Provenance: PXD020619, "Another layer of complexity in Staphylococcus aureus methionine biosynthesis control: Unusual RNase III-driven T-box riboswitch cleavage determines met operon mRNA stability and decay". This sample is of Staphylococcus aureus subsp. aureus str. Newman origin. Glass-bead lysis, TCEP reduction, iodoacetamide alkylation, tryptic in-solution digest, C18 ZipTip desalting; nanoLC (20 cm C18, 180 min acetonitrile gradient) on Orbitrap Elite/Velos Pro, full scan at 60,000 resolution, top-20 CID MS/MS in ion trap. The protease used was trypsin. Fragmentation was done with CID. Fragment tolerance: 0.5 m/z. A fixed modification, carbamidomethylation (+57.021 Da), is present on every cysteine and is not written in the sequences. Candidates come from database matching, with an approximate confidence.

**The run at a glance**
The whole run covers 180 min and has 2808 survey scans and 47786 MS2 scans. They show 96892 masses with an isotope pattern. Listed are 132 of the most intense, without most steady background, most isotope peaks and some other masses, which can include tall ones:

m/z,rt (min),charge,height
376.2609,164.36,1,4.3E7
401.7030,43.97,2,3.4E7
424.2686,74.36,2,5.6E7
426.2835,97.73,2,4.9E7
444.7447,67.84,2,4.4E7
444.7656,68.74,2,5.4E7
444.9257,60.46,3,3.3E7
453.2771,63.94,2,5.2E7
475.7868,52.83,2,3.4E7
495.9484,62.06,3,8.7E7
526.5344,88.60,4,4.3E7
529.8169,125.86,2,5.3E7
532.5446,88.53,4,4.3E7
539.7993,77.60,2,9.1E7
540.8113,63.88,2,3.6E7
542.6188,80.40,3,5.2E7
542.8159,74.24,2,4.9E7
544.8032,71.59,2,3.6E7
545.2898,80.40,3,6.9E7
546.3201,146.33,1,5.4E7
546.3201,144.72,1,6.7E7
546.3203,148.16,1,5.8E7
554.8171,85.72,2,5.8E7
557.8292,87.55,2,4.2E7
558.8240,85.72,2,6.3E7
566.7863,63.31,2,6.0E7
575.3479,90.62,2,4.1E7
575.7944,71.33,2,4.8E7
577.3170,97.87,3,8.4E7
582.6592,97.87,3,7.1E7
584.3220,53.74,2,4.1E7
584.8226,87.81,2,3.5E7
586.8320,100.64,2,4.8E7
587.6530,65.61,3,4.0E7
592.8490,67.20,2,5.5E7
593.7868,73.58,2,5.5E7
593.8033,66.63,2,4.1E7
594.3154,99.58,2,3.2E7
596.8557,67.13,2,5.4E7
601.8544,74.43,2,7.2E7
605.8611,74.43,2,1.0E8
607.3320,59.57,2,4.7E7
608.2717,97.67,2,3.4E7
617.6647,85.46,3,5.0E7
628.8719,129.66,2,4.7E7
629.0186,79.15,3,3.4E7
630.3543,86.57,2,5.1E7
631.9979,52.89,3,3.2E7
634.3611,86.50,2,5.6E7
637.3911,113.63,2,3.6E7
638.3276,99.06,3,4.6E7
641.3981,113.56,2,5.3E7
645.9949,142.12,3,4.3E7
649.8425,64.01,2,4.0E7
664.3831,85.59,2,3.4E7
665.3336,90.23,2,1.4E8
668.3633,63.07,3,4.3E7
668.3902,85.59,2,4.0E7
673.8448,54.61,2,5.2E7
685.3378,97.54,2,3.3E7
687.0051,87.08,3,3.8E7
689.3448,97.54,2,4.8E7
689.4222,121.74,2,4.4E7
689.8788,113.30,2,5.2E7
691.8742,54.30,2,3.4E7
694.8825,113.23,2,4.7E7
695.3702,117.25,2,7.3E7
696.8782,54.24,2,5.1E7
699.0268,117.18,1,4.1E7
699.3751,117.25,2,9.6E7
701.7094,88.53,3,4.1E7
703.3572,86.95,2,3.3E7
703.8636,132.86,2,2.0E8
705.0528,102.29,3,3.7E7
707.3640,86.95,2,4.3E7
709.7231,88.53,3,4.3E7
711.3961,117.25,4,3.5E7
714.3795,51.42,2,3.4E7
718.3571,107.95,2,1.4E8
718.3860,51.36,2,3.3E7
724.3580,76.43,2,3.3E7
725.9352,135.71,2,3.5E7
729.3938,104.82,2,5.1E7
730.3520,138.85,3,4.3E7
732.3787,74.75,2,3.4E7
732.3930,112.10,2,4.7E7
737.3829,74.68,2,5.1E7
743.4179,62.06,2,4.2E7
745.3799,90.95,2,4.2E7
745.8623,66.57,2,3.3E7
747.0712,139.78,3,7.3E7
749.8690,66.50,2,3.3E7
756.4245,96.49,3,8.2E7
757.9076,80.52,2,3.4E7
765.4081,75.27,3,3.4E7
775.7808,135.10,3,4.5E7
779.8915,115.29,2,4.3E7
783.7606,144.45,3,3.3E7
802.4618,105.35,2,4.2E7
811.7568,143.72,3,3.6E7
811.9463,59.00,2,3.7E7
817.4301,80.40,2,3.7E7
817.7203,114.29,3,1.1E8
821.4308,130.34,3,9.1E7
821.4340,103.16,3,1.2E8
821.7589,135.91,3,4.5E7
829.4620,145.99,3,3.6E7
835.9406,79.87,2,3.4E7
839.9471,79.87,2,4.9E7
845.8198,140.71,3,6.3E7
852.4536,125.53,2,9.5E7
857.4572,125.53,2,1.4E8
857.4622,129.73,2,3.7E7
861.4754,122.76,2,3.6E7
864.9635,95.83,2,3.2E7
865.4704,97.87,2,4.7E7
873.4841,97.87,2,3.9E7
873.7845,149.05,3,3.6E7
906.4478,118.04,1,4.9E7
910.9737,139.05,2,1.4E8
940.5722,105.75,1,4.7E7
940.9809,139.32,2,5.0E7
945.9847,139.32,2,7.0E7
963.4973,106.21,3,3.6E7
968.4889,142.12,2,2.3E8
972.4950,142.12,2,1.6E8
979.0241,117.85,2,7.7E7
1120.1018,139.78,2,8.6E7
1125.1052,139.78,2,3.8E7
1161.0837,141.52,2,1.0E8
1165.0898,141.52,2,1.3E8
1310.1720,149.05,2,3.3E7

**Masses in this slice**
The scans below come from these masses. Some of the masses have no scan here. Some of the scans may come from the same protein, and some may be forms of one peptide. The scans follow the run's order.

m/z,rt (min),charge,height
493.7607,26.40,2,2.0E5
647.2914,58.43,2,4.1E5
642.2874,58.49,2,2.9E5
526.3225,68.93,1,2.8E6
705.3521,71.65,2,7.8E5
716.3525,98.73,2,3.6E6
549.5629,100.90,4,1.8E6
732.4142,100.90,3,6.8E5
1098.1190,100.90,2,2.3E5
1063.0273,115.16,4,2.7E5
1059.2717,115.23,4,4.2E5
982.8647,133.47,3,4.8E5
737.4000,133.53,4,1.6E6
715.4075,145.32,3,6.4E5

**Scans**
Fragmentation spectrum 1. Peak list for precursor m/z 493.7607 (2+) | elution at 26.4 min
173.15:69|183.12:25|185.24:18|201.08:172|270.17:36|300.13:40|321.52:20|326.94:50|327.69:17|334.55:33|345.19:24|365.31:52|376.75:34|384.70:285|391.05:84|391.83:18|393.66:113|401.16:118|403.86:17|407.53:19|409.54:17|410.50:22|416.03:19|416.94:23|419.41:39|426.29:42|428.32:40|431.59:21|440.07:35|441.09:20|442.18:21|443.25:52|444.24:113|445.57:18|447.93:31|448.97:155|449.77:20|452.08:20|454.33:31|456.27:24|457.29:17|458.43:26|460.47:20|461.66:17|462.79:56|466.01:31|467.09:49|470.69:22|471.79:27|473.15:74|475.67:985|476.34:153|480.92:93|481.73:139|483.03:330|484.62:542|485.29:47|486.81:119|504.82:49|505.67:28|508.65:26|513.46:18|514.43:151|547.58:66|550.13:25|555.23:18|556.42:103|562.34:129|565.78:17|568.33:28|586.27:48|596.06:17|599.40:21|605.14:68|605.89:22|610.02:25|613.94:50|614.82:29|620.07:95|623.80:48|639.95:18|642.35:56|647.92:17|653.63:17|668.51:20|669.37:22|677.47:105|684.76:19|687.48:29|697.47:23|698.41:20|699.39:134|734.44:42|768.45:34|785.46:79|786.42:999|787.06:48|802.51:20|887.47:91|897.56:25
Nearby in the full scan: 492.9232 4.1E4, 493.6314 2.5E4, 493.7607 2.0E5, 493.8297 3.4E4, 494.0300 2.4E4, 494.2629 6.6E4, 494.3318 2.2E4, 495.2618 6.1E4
Peak identities: 173.15 is a2; 183.12 is b2-H2O; 201.08 is b2; 270.17 is b3-H2O; 300.13 is y2; 345.19 is b4; 384.70 is y7-H2O(2+); 393.66 is y7(2+); 401.16 is y3; 444.24 is y8(2+); 456.27 is b5-NH3; 473.15 is b5; 484.62 is precursor-H2O(2+); 514.43 is y4; 568.33 is b6-H2O; 586.27 is b6; 642.35 is y5; 669.37 is b7-H2O; 687.48 is b7; 699.39 is y6; 768.45 is y7-H2O; 785.46 is b8-NH3; 786.42 is y7; 802.51 is b8; 887.47 is y8
ID: VTSGQLTDR(+10.01)
ID confidence: very strong

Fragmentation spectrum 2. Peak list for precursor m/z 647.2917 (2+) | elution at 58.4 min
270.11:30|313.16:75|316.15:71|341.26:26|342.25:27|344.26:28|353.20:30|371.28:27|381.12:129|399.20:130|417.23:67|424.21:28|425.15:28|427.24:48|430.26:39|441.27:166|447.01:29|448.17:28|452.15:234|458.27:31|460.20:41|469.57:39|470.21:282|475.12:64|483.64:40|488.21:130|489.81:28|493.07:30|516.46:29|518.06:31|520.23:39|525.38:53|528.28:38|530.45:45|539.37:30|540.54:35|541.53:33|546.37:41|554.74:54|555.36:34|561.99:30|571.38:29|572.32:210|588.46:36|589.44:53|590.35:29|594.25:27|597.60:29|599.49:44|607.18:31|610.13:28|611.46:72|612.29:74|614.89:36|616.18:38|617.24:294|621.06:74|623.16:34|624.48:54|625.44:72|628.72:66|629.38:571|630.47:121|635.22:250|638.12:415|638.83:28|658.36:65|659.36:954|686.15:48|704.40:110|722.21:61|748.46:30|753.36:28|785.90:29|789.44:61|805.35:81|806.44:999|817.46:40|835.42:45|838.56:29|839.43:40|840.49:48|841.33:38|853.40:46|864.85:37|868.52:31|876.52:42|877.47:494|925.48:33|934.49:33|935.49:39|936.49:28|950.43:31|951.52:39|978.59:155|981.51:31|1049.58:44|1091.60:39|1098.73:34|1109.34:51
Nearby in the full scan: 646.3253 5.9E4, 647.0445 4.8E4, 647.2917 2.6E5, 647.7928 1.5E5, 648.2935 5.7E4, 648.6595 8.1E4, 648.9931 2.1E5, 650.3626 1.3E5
Peak identities: 313.16 is y2; 316.15 is b3; 399.20 is b4-H2O; 417.23 is b4; 424.21 is y3-NH3; 441.27 is y3; 470.21 is b5-H2O; 488.21 is b5; 572.32 is y4; 617.24 is b6-H2O; 635.22 is b6; 638.12 is precursor-H2O(2+); 659.36 is y5; 704.40 is b7-H2O; 789.44 is y6-NH3; 806.44 is y6; 835.42 is b8-H2O; 853.40 is b8; 877.47 is y7; 978.59 is y8; 981.51 is b9; 1049.58 is y9
ID: EDATAFSMQQR(+10.01)
ID confidence: very strong

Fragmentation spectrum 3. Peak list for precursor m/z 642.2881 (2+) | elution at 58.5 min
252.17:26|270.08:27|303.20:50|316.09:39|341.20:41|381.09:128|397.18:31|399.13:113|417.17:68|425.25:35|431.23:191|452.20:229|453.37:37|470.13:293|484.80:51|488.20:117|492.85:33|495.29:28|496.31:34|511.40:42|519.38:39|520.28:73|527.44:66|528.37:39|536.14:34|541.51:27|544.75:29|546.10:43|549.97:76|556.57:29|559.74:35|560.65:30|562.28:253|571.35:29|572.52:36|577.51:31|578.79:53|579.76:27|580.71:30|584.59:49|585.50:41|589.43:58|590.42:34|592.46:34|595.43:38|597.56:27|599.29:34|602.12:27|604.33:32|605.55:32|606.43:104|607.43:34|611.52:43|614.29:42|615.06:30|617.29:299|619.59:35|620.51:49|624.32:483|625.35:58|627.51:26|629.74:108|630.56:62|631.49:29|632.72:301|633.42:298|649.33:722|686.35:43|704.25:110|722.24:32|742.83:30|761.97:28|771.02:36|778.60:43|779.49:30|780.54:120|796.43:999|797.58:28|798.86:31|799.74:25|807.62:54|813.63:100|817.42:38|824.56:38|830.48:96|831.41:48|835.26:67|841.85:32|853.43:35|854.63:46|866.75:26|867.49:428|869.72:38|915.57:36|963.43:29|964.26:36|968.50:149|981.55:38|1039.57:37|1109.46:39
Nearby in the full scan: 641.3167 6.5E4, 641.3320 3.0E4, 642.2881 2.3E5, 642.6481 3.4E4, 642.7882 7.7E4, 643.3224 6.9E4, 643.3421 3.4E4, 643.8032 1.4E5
Compared with scan 2, this peptide measures about 10.01 Da lighter. Recurring here: that scan's b3, b4, b5 and b8. Shifted by that mass: that scan's y2 to 303.20, y3 to 431.23, y4 to 562.28, y5 to 649.33, y6 to 796.43.
Peak identities: 303.20 is y2; 316.09 is b3; 399.13 is b4-H2O; 417.17 is b4; 431.23 is y3; 470.13 is b5-H2O; 488.20 is b5; 562.28 is y4; 617.29 is b6-H2O; 633.42 is precursor-H2O(2+); 649.33 is y5; 704.25 is b7-H2O; 722.24 is b7; 796.43 is y6; 797.58 is y6 iso1; 853.43 is b8; 867.49 is y7; 963.43 is b9-H2O; 968.50 is y8; 1039.57 is y9; 1109.46 is b10
ID: EDATAFSMQQR
ID confidence: very strong

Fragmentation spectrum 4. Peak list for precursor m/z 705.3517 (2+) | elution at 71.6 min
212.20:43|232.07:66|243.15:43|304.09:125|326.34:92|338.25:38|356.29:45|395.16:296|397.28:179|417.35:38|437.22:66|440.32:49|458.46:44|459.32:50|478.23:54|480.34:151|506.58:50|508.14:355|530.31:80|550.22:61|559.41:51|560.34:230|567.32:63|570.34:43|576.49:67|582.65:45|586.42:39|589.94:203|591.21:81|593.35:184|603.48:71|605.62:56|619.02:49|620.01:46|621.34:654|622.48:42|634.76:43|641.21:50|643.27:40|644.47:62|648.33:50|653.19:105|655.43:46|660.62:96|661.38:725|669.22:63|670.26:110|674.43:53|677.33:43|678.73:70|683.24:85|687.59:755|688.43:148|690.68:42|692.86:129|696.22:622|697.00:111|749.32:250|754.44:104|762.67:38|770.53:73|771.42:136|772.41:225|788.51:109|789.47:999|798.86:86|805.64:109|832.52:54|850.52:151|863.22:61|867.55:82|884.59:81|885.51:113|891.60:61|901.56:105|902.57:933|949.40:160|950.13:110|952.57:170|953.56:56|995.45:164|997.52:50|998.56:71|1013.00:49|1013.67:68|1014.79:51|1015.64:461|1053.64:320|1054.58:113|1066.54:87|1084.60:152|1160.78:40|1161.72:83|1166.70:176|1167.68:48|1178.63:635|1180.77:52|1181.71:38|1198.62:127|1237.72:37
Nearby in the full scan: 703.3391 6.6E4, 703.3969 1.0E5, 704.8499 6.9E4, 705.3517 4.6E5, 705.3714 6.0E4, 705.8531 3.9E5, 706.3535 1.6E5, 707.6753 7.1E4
Peak identities: 212.20 is y2; 232.07 is b2; 326.34 is y3; 395.16 is b3; 397.28 is y4; 480.34 is a4; 508.14 is b4 or y9(2+); 560.34 is y5; 589.94 is y10(2+); 593.35 is a5; 603.48 is b5-H2O; 621.34 is b5; 622.48 is b5 iso1; 661.38 is y6; 696.22 is precursor-H2O(2+); 749.32 is b6; 771.42 is y7-H2O; 772.41 is y7-NH3; 789.47 is y7; 832.52 is b7-H2O; 850.52 is b7; 885.51 is y8-NH3; 902.57 is y8; 995.45 is b8-H2O; 997.52 is y9-H2O; 998.56 is y9-NH3; 1013.67 is b8; 1014.79 is b8 iso1; 1015.64 is y9; 1066.54 is b9-H2O; 1084.60 is b9; 1178.63 is y10; 1198.62 is b10
ID: ACYLLQTYANGK(+8.01)
ID confidence: very strong

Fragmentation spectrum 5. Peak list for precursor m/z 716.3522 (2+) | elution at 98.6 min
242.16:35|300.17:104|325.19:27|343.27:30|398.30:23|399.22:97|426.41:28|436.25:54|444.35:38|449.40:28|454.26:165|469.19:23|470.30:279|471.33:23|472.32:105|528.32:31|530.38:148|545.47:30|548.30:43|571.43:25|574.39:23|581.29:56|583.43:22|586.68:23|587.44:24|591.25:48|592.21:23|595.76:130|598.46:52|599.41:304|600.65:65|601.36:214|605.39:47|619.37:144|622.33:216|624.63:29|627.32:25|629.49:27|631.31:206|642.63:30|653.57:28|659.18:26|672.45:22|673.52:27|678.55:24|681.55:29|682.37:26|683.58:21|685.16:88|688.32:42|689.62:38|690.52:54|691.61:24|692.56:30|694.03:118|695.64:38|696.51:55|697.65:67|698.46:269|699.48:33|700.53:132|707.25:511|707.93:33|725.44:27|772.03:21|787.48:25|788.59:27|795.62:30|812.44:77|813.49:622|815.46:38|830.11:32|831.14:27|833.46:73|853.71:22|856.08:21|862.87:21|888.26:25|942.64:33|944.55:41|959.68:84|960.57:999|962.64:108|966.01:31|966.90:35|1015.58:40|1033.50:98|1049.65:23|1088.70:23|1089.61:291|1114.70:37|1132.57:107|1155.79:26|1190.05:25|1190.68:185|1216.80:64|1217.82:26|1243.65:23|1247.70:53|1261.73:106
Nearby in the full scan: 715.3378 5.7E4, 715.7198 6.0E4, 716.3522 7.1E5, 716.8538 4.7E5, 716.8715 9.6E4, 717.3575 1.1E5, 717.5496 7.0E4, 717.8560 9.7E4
Peak identities: 242.16 is b3; 300.17 is y2; 325.19 is b4-H2O; 343.27 is b4; 399.22 is y3; 444.35 is a5; 454.26 is b5-H2O; 470.30 is y4; 471.33 is y4 iso1; 472.32 is b5; 595.76 is y10(2+); 599.41 is y5; 601.36 is b6-H2O; 619.37 is b6; 622.33 is y11-H2O(2+); 631.31 is y11(2+); 700.53 is b7-H2O; 707.25 is precursor-H2O(2+); 813.49 is y7; 815.46 is b8-H2O; 833.46 is b8; 944.55 is b9-H2O; 960.57 is y8; 962.64 is b9; 1015.58 is b10-H2O; 1033.50 is b10; 1089.61 is y9; 1114.70 is b11-H2O; 1132.57 is b11; 1190.68 is y10; 1243.65 is y11-H2O; 1247.70 is b12; 1261.73 is y11
ID: GIATEFVDEAVDR(+10.01)
ID confidence: very strong

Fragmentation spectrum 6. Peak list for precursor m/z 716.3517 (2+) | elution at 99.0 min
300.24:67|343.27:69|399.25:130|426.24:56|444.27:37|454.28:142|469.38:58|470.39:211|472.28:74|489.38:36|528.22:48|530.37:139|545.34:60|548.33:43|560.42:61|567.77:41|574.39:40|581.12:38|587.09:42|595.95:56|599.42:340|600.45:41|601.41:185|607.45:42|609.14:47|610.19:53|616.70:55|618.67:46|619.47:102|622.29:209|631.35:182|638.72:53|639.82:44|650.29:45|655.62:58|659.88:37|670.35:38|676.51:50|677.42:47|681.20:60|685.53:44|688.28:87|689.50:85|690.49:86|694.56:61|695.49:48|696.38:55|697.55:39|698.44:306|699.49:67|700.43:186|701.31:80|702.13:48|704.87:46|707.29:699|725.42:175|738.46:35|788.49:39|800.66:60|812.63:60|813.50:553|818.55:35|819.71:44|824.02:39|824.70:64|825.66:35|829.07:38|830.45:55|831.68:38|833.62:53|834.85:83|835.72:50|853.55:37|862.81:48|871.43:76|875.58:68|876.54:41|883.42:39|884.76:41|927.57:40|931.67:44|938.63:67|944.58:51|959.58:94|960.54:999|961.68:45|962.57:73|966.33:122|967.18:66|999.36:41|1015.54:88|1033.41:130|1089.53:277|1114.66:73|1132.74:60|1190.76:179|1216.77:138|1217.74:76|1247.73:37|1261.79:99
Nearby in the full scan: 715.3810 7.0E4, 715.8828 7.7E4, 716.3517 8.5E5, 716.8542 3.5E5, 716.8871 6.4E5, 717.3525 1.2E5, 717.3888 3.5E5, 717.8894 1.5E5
The same precursor as scan 5 and at about the same time. Shared peaks include scan 5's y4, y5, y7, y8, y9, y10, y11 and y11(2+).
Peak identities: 300.24 is y2; 343.27 is b4; 399.25 is y3; 444.27 is a5; 454.28 is b5-H2O; 470.39 is y4; 472.28 is b5; 599.42 is y5; 600.45 is y5 iso1; 601.41 is b6-H2O; 619.47 is b6; 631.35 is y11(2+); 688.28 is y12(2+); 690.49 is a7; 696.38 is y6-H2O; 700.43 is b7-H2O; 701.31 is b7-H2O iso1; 707.29 is precursor-H2O(2+); 813.50 is y7; 833.62 is b8; 944.58 is b9-H2O; 960.54 is y8; 961.68 is y8 iso1; 962.57 is b9; 1015.54 is b10-H2O; 1033.41 is b10; 1089.53 is y9; 1114.66 is b11-H2O; 1132.74 is b11; 1190.76 is y10; 1247.73 is b12; 1261.79 is y11
ID: GIATEFVDEAVDR(+10.01)
ID confidence: very strong

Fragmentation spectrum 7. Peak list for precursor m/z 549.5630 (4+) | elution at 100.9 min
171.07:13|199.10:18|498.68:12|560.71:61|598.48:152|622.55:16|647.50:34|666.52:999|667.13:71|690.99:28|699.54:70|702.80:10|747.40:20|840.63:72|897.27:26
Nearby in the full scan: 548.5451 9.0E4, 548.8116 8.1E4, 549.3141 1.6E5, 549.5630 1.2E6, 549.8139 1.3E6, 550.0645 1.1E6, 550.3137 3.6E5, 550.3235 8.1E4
Peak identities: 199.10 is b2; 560.71 is y15(3+); 598.48 is y16(3+); 647.50 is y17(3+); 666.52 is y18(3+); 690.99 is y12(2+); 699.54 is y19(3+); 747.40 is y13(2+); 840.63 is y15(2+); 897.27 is y16(2+)
ID: VVGFIGELHPILAADNDLK(+8.01)R(+10.01)
ID confidence: strong

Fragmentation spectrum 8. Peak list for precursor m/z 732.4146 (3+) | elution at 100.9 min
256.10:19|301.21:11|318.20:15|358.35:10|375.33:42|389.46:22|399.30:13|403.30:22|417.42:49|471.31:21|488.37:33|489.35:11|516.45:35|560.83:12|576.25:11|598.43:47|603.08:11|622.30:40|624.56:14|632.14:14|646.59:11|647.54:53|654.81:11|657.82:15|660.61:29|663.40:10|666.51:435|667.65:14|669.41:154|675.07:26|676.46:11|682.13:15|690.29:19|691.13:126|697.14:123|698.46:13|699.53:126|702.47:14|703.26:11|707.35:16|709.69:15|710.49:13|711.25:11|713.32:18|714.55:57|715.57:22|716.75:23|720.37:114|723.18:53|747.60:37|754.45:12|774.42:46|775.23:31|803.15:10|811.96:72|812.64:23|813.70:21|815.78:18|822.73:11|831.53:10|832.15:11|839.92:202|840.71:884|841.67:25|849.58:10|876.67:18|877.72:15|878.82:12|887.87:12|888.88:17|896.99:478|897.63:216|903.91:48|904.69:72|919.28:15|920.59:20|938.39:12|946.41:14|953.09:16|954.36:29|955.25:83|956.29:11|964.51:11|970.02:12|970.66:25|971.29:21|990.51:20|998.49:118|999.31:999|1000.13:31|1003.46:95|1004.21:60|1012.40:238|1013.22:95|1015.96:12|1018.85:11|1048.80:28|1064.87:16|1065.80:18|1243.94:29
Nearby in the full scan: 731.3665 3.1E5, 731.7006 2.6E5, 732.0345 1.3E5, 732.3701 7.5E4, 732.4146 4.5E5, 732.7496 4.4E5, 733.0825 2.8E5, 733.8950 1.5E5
The same neutral mass as scan 7, at another charge and at about the same time. Recurring here: that scan's y12(2+), y13(2+), y15(2+), y16(2+), y18(3+) and y19(3+).
Peak identities: 403.30 is b4; 622.30 is y11(2+); 666.51 is y18(3+); 691.13 is y12(2+); 699.53 is y19(3+); 747.60 is y13(2+); 811.96 is y14(2+); 840.71 is y15(2+); 896.99 is y16(2+); 920.59 is y8; 970.66 is y17(2+); 999.31 is y18(2+); 1048.80 is y19(2+)
ID: VVGFIGELHPILAADNDLK(+8.01)R(+10.01)
ID confidence: very strong

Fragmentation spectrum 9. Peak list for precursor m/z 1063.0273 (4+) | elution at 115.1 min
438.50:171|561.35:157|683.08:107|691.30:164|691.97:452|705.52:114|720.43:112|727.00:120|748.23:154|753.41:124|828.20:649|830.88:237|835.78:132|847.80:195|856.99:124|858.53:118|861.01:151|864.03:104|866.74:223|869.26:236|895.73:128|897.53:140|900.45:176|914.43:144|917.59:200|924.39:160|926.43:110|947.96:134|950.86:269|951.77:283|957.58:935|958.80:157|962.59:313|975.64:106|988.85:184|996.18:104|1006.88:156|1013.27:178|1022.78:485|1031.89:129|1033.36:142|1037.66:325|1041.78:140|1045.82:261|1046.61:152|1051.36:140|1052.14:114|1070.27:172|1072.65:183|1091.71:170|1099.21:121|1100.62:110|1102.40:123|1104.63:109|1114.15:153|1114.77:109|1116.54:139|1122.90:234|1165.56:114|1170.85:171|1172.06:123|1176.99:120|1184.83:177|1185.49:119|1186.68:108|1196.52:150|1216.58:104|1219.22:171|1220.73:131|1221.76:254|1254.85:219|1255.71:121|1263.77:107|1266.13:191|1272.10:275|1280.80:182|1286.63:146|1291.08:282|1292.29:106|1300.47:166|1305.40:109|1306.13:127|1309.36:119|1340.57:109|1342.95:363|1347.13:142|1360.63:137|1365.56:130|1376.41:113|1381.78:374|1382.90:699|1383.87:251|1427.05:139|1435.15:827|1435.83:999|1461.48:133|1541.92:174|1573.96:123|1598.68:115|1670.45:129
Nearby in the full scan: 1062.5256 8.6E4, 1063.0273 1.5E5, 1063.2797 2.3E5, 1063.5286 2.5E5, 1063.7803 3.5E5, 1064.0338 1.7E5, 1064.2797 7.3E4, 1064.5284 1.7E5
Peak identities: 438.50 is y4; 828.20 is y7 or b22(3+); 900.45 is b16(2+); 1022.78 is b18(2+); 1170.85 is y11; 1184.83 is b21(2+); 1286.63 is b11; 1381.78 is y13; 1435.15 is b26(2+); 1435.83 is y14-NH3
ID: HPDADK(+8.01)LNVCQVDIGEDEPVQIVCGAPNVDAGQYVIVAK(+8.01)
ID confidence: weak

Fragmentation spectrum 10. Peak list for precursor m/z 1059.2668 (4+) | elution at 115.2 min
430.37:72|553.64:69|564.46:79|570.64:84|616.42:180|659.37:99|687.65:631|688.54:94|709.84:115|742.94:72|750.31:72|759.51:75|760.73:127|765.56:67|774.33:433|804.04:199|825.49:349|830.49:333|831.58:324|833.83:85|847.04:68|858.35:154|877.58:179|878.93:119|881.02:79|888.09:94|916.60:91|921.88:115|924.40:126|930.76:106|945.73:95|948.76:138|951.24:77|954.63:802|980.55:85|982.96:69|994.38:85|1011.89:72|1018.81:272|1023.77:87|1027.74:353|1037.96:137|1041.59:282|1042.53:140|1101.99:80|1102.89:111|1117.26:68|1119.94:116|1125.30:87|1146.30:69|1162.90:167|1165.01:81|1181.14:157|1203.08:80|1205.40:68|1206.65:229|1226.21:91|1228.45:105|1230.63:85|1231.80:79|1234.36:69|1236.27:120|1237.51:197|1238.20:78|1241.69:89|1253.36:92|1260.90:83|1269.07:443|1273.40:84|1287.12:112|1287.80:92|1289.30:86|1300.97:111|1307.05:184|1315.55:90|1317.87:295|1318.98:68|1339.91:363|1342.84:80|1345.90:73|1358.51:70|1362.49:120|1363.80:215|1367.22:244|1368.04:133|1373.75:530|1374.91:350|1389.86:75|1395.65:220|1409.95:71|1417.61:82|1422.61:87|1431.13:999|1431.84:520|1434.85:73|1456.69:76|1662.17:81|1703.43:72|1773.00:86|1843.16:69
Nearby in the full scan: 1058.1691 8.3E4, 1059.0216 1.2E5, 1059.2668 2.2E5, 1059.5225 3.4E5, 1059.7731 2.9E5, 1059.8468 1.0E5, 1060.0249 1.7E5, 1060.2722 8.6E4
Peak identities: 430.37 is y4; 687.65 is y13(2+); 759.51 is b7-H2O; 804.04 is b14(2+); 825.49 is b22(3+); 877.58 is y8; 881.02 is y17(2+); 954.63 is b17(2+) or b26(3+); 1117.26 is b20(2+); 1181.14 is b21(2+); 1237.51 is b22(2+); 1269.07 is b35(3+); 1287.12 is b23(2+); 1339.91 is b37(3+); 1367.22 is b24(2+); 1373.75 is y13; 1374.91 is y13 iso1; 1395.65 is b25(2+); 1431.13 is b26(2+)
ID: HPDADKLN(+0.98)VCQVDIGEDEPVQIVCGAPNVDAGQYVIVAK
ID confidence: moderate
Alternative assignments: HPDADKLNVCQ(+0.98)VDIGEDEPVQIVCGAPNVDAGQYVIVAK [very weak]

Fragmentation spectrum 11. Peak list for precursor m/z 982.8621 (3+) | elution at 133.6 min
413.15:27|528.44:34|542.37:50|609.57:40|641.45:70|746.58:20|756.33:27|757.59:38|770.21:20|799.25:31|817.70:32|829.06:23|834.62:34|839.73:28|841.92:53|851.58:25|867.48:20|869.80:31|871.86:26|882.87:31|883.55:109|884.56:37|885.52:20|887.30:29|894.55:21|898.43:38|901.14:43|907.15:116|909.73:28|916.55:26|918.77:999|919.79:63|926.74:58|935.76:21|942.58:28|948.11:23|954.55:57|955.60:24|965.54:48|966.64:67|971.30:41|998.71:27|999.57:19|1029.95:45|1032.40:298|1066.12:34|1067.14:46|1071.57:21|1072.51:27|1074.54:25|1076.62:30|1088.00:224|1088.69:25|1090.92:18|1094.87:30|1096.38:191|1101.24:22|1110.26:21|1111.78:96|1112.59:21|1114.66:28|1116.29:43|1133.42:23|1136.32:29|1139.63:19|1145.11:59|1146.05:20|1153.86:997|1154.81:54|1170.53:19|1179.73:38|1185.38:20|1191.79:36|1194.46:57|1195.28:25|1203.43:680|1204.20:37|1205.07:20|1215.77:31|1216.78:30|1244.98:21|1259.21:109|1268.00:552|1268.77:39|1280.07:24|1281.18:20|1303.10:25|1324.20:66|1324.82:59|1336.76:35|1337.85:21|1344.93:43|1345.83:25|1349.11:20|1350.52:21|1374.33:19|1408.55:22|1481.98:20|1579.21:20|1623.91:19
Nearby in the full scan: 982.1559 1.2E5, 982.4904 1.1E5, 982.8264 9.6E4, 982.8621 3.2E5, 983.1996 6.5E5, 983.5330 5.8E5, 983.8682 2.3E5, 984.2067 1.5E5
Peak identities: 542.37 is b5; 609.57 is y6; 641.45 is b6; 746.58 is y7; 756.33 is b7; 817.70 is y8; 834.62 is y16(2+); 883.55 is y25(3+); 907.15 is y26(3+); 918.77 is y18(2+); 954.55 is y9; 955.60 is y9 iso1; 1032.40 is y20(2+); 1088.00 is y21-NH3(2+); 1096.38 is y21(2+); 1111.78 is b10; 1112.59 is b10 iso1; 1153.86 is y22(2+); 1203.43 is y23(2+); 1268.00 is y24(2+); 1481.98 is y14
ID: DIALEVDQNIPAADLLSTIHAHGGNILK(+8.01)
ID confidence: very strong

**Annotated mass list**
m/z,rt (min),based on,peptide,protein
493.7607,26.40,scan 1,VTSGQLTDR(+10.01),pheT
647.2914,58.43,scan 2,EDATAFSMQQR(+10.01),pheT
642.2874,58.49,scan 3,EDATAFSMQQR,pheT
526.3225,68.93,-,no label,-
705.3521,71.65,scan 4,ACYLLQTYANGK(+8.01),pheT
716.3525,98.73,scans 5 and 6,GIATEFVDEAVDR(+10.01),pheT
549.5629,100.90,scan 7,VVGFIGELHPILAADNDLK(+8.01)R(+10.01),a variant or close relative of pheT
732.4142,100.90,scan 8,VVGFIGELHPILAADNDLK(+8.01)R(+10.01),a variant or close relative of pheT
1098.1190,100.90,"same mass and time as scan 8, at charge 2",VVGFIGELHPILAADNDLK(+8.01)R(+10.01),a variant or close relative of pheT
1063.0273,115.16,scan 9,HPDADK(+8.01)LNVCQVDIGEDEPVQIVCGAPNVDAGQYVIVAK(+8.01) (only a guess),"pheT, if the peptide is right"
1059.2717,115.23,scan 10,HPDADKLN(+0.98)VCQVDIGEDEPVQIVCGAPNVDAGQYVIVAK (site uncertain),pheT
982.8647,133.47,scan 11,DIALEVDQNIPAADLLSTIHAHGGNILK(+8.01),pheT
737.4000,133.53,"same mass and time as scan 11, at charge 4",DIALEVDQNIPAADLLSTIHAHGGNILK(+8.01),pheT
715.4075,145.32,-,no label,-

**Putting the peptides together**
- Scans 1, 2, 3, 4, 5, 6, 7, 8, 10 and 11: 7 peptides of Phenylalanine--tRNA ligase beta subunit (pheT, P67040) or of its close relatives. Scan 9 may belong here too.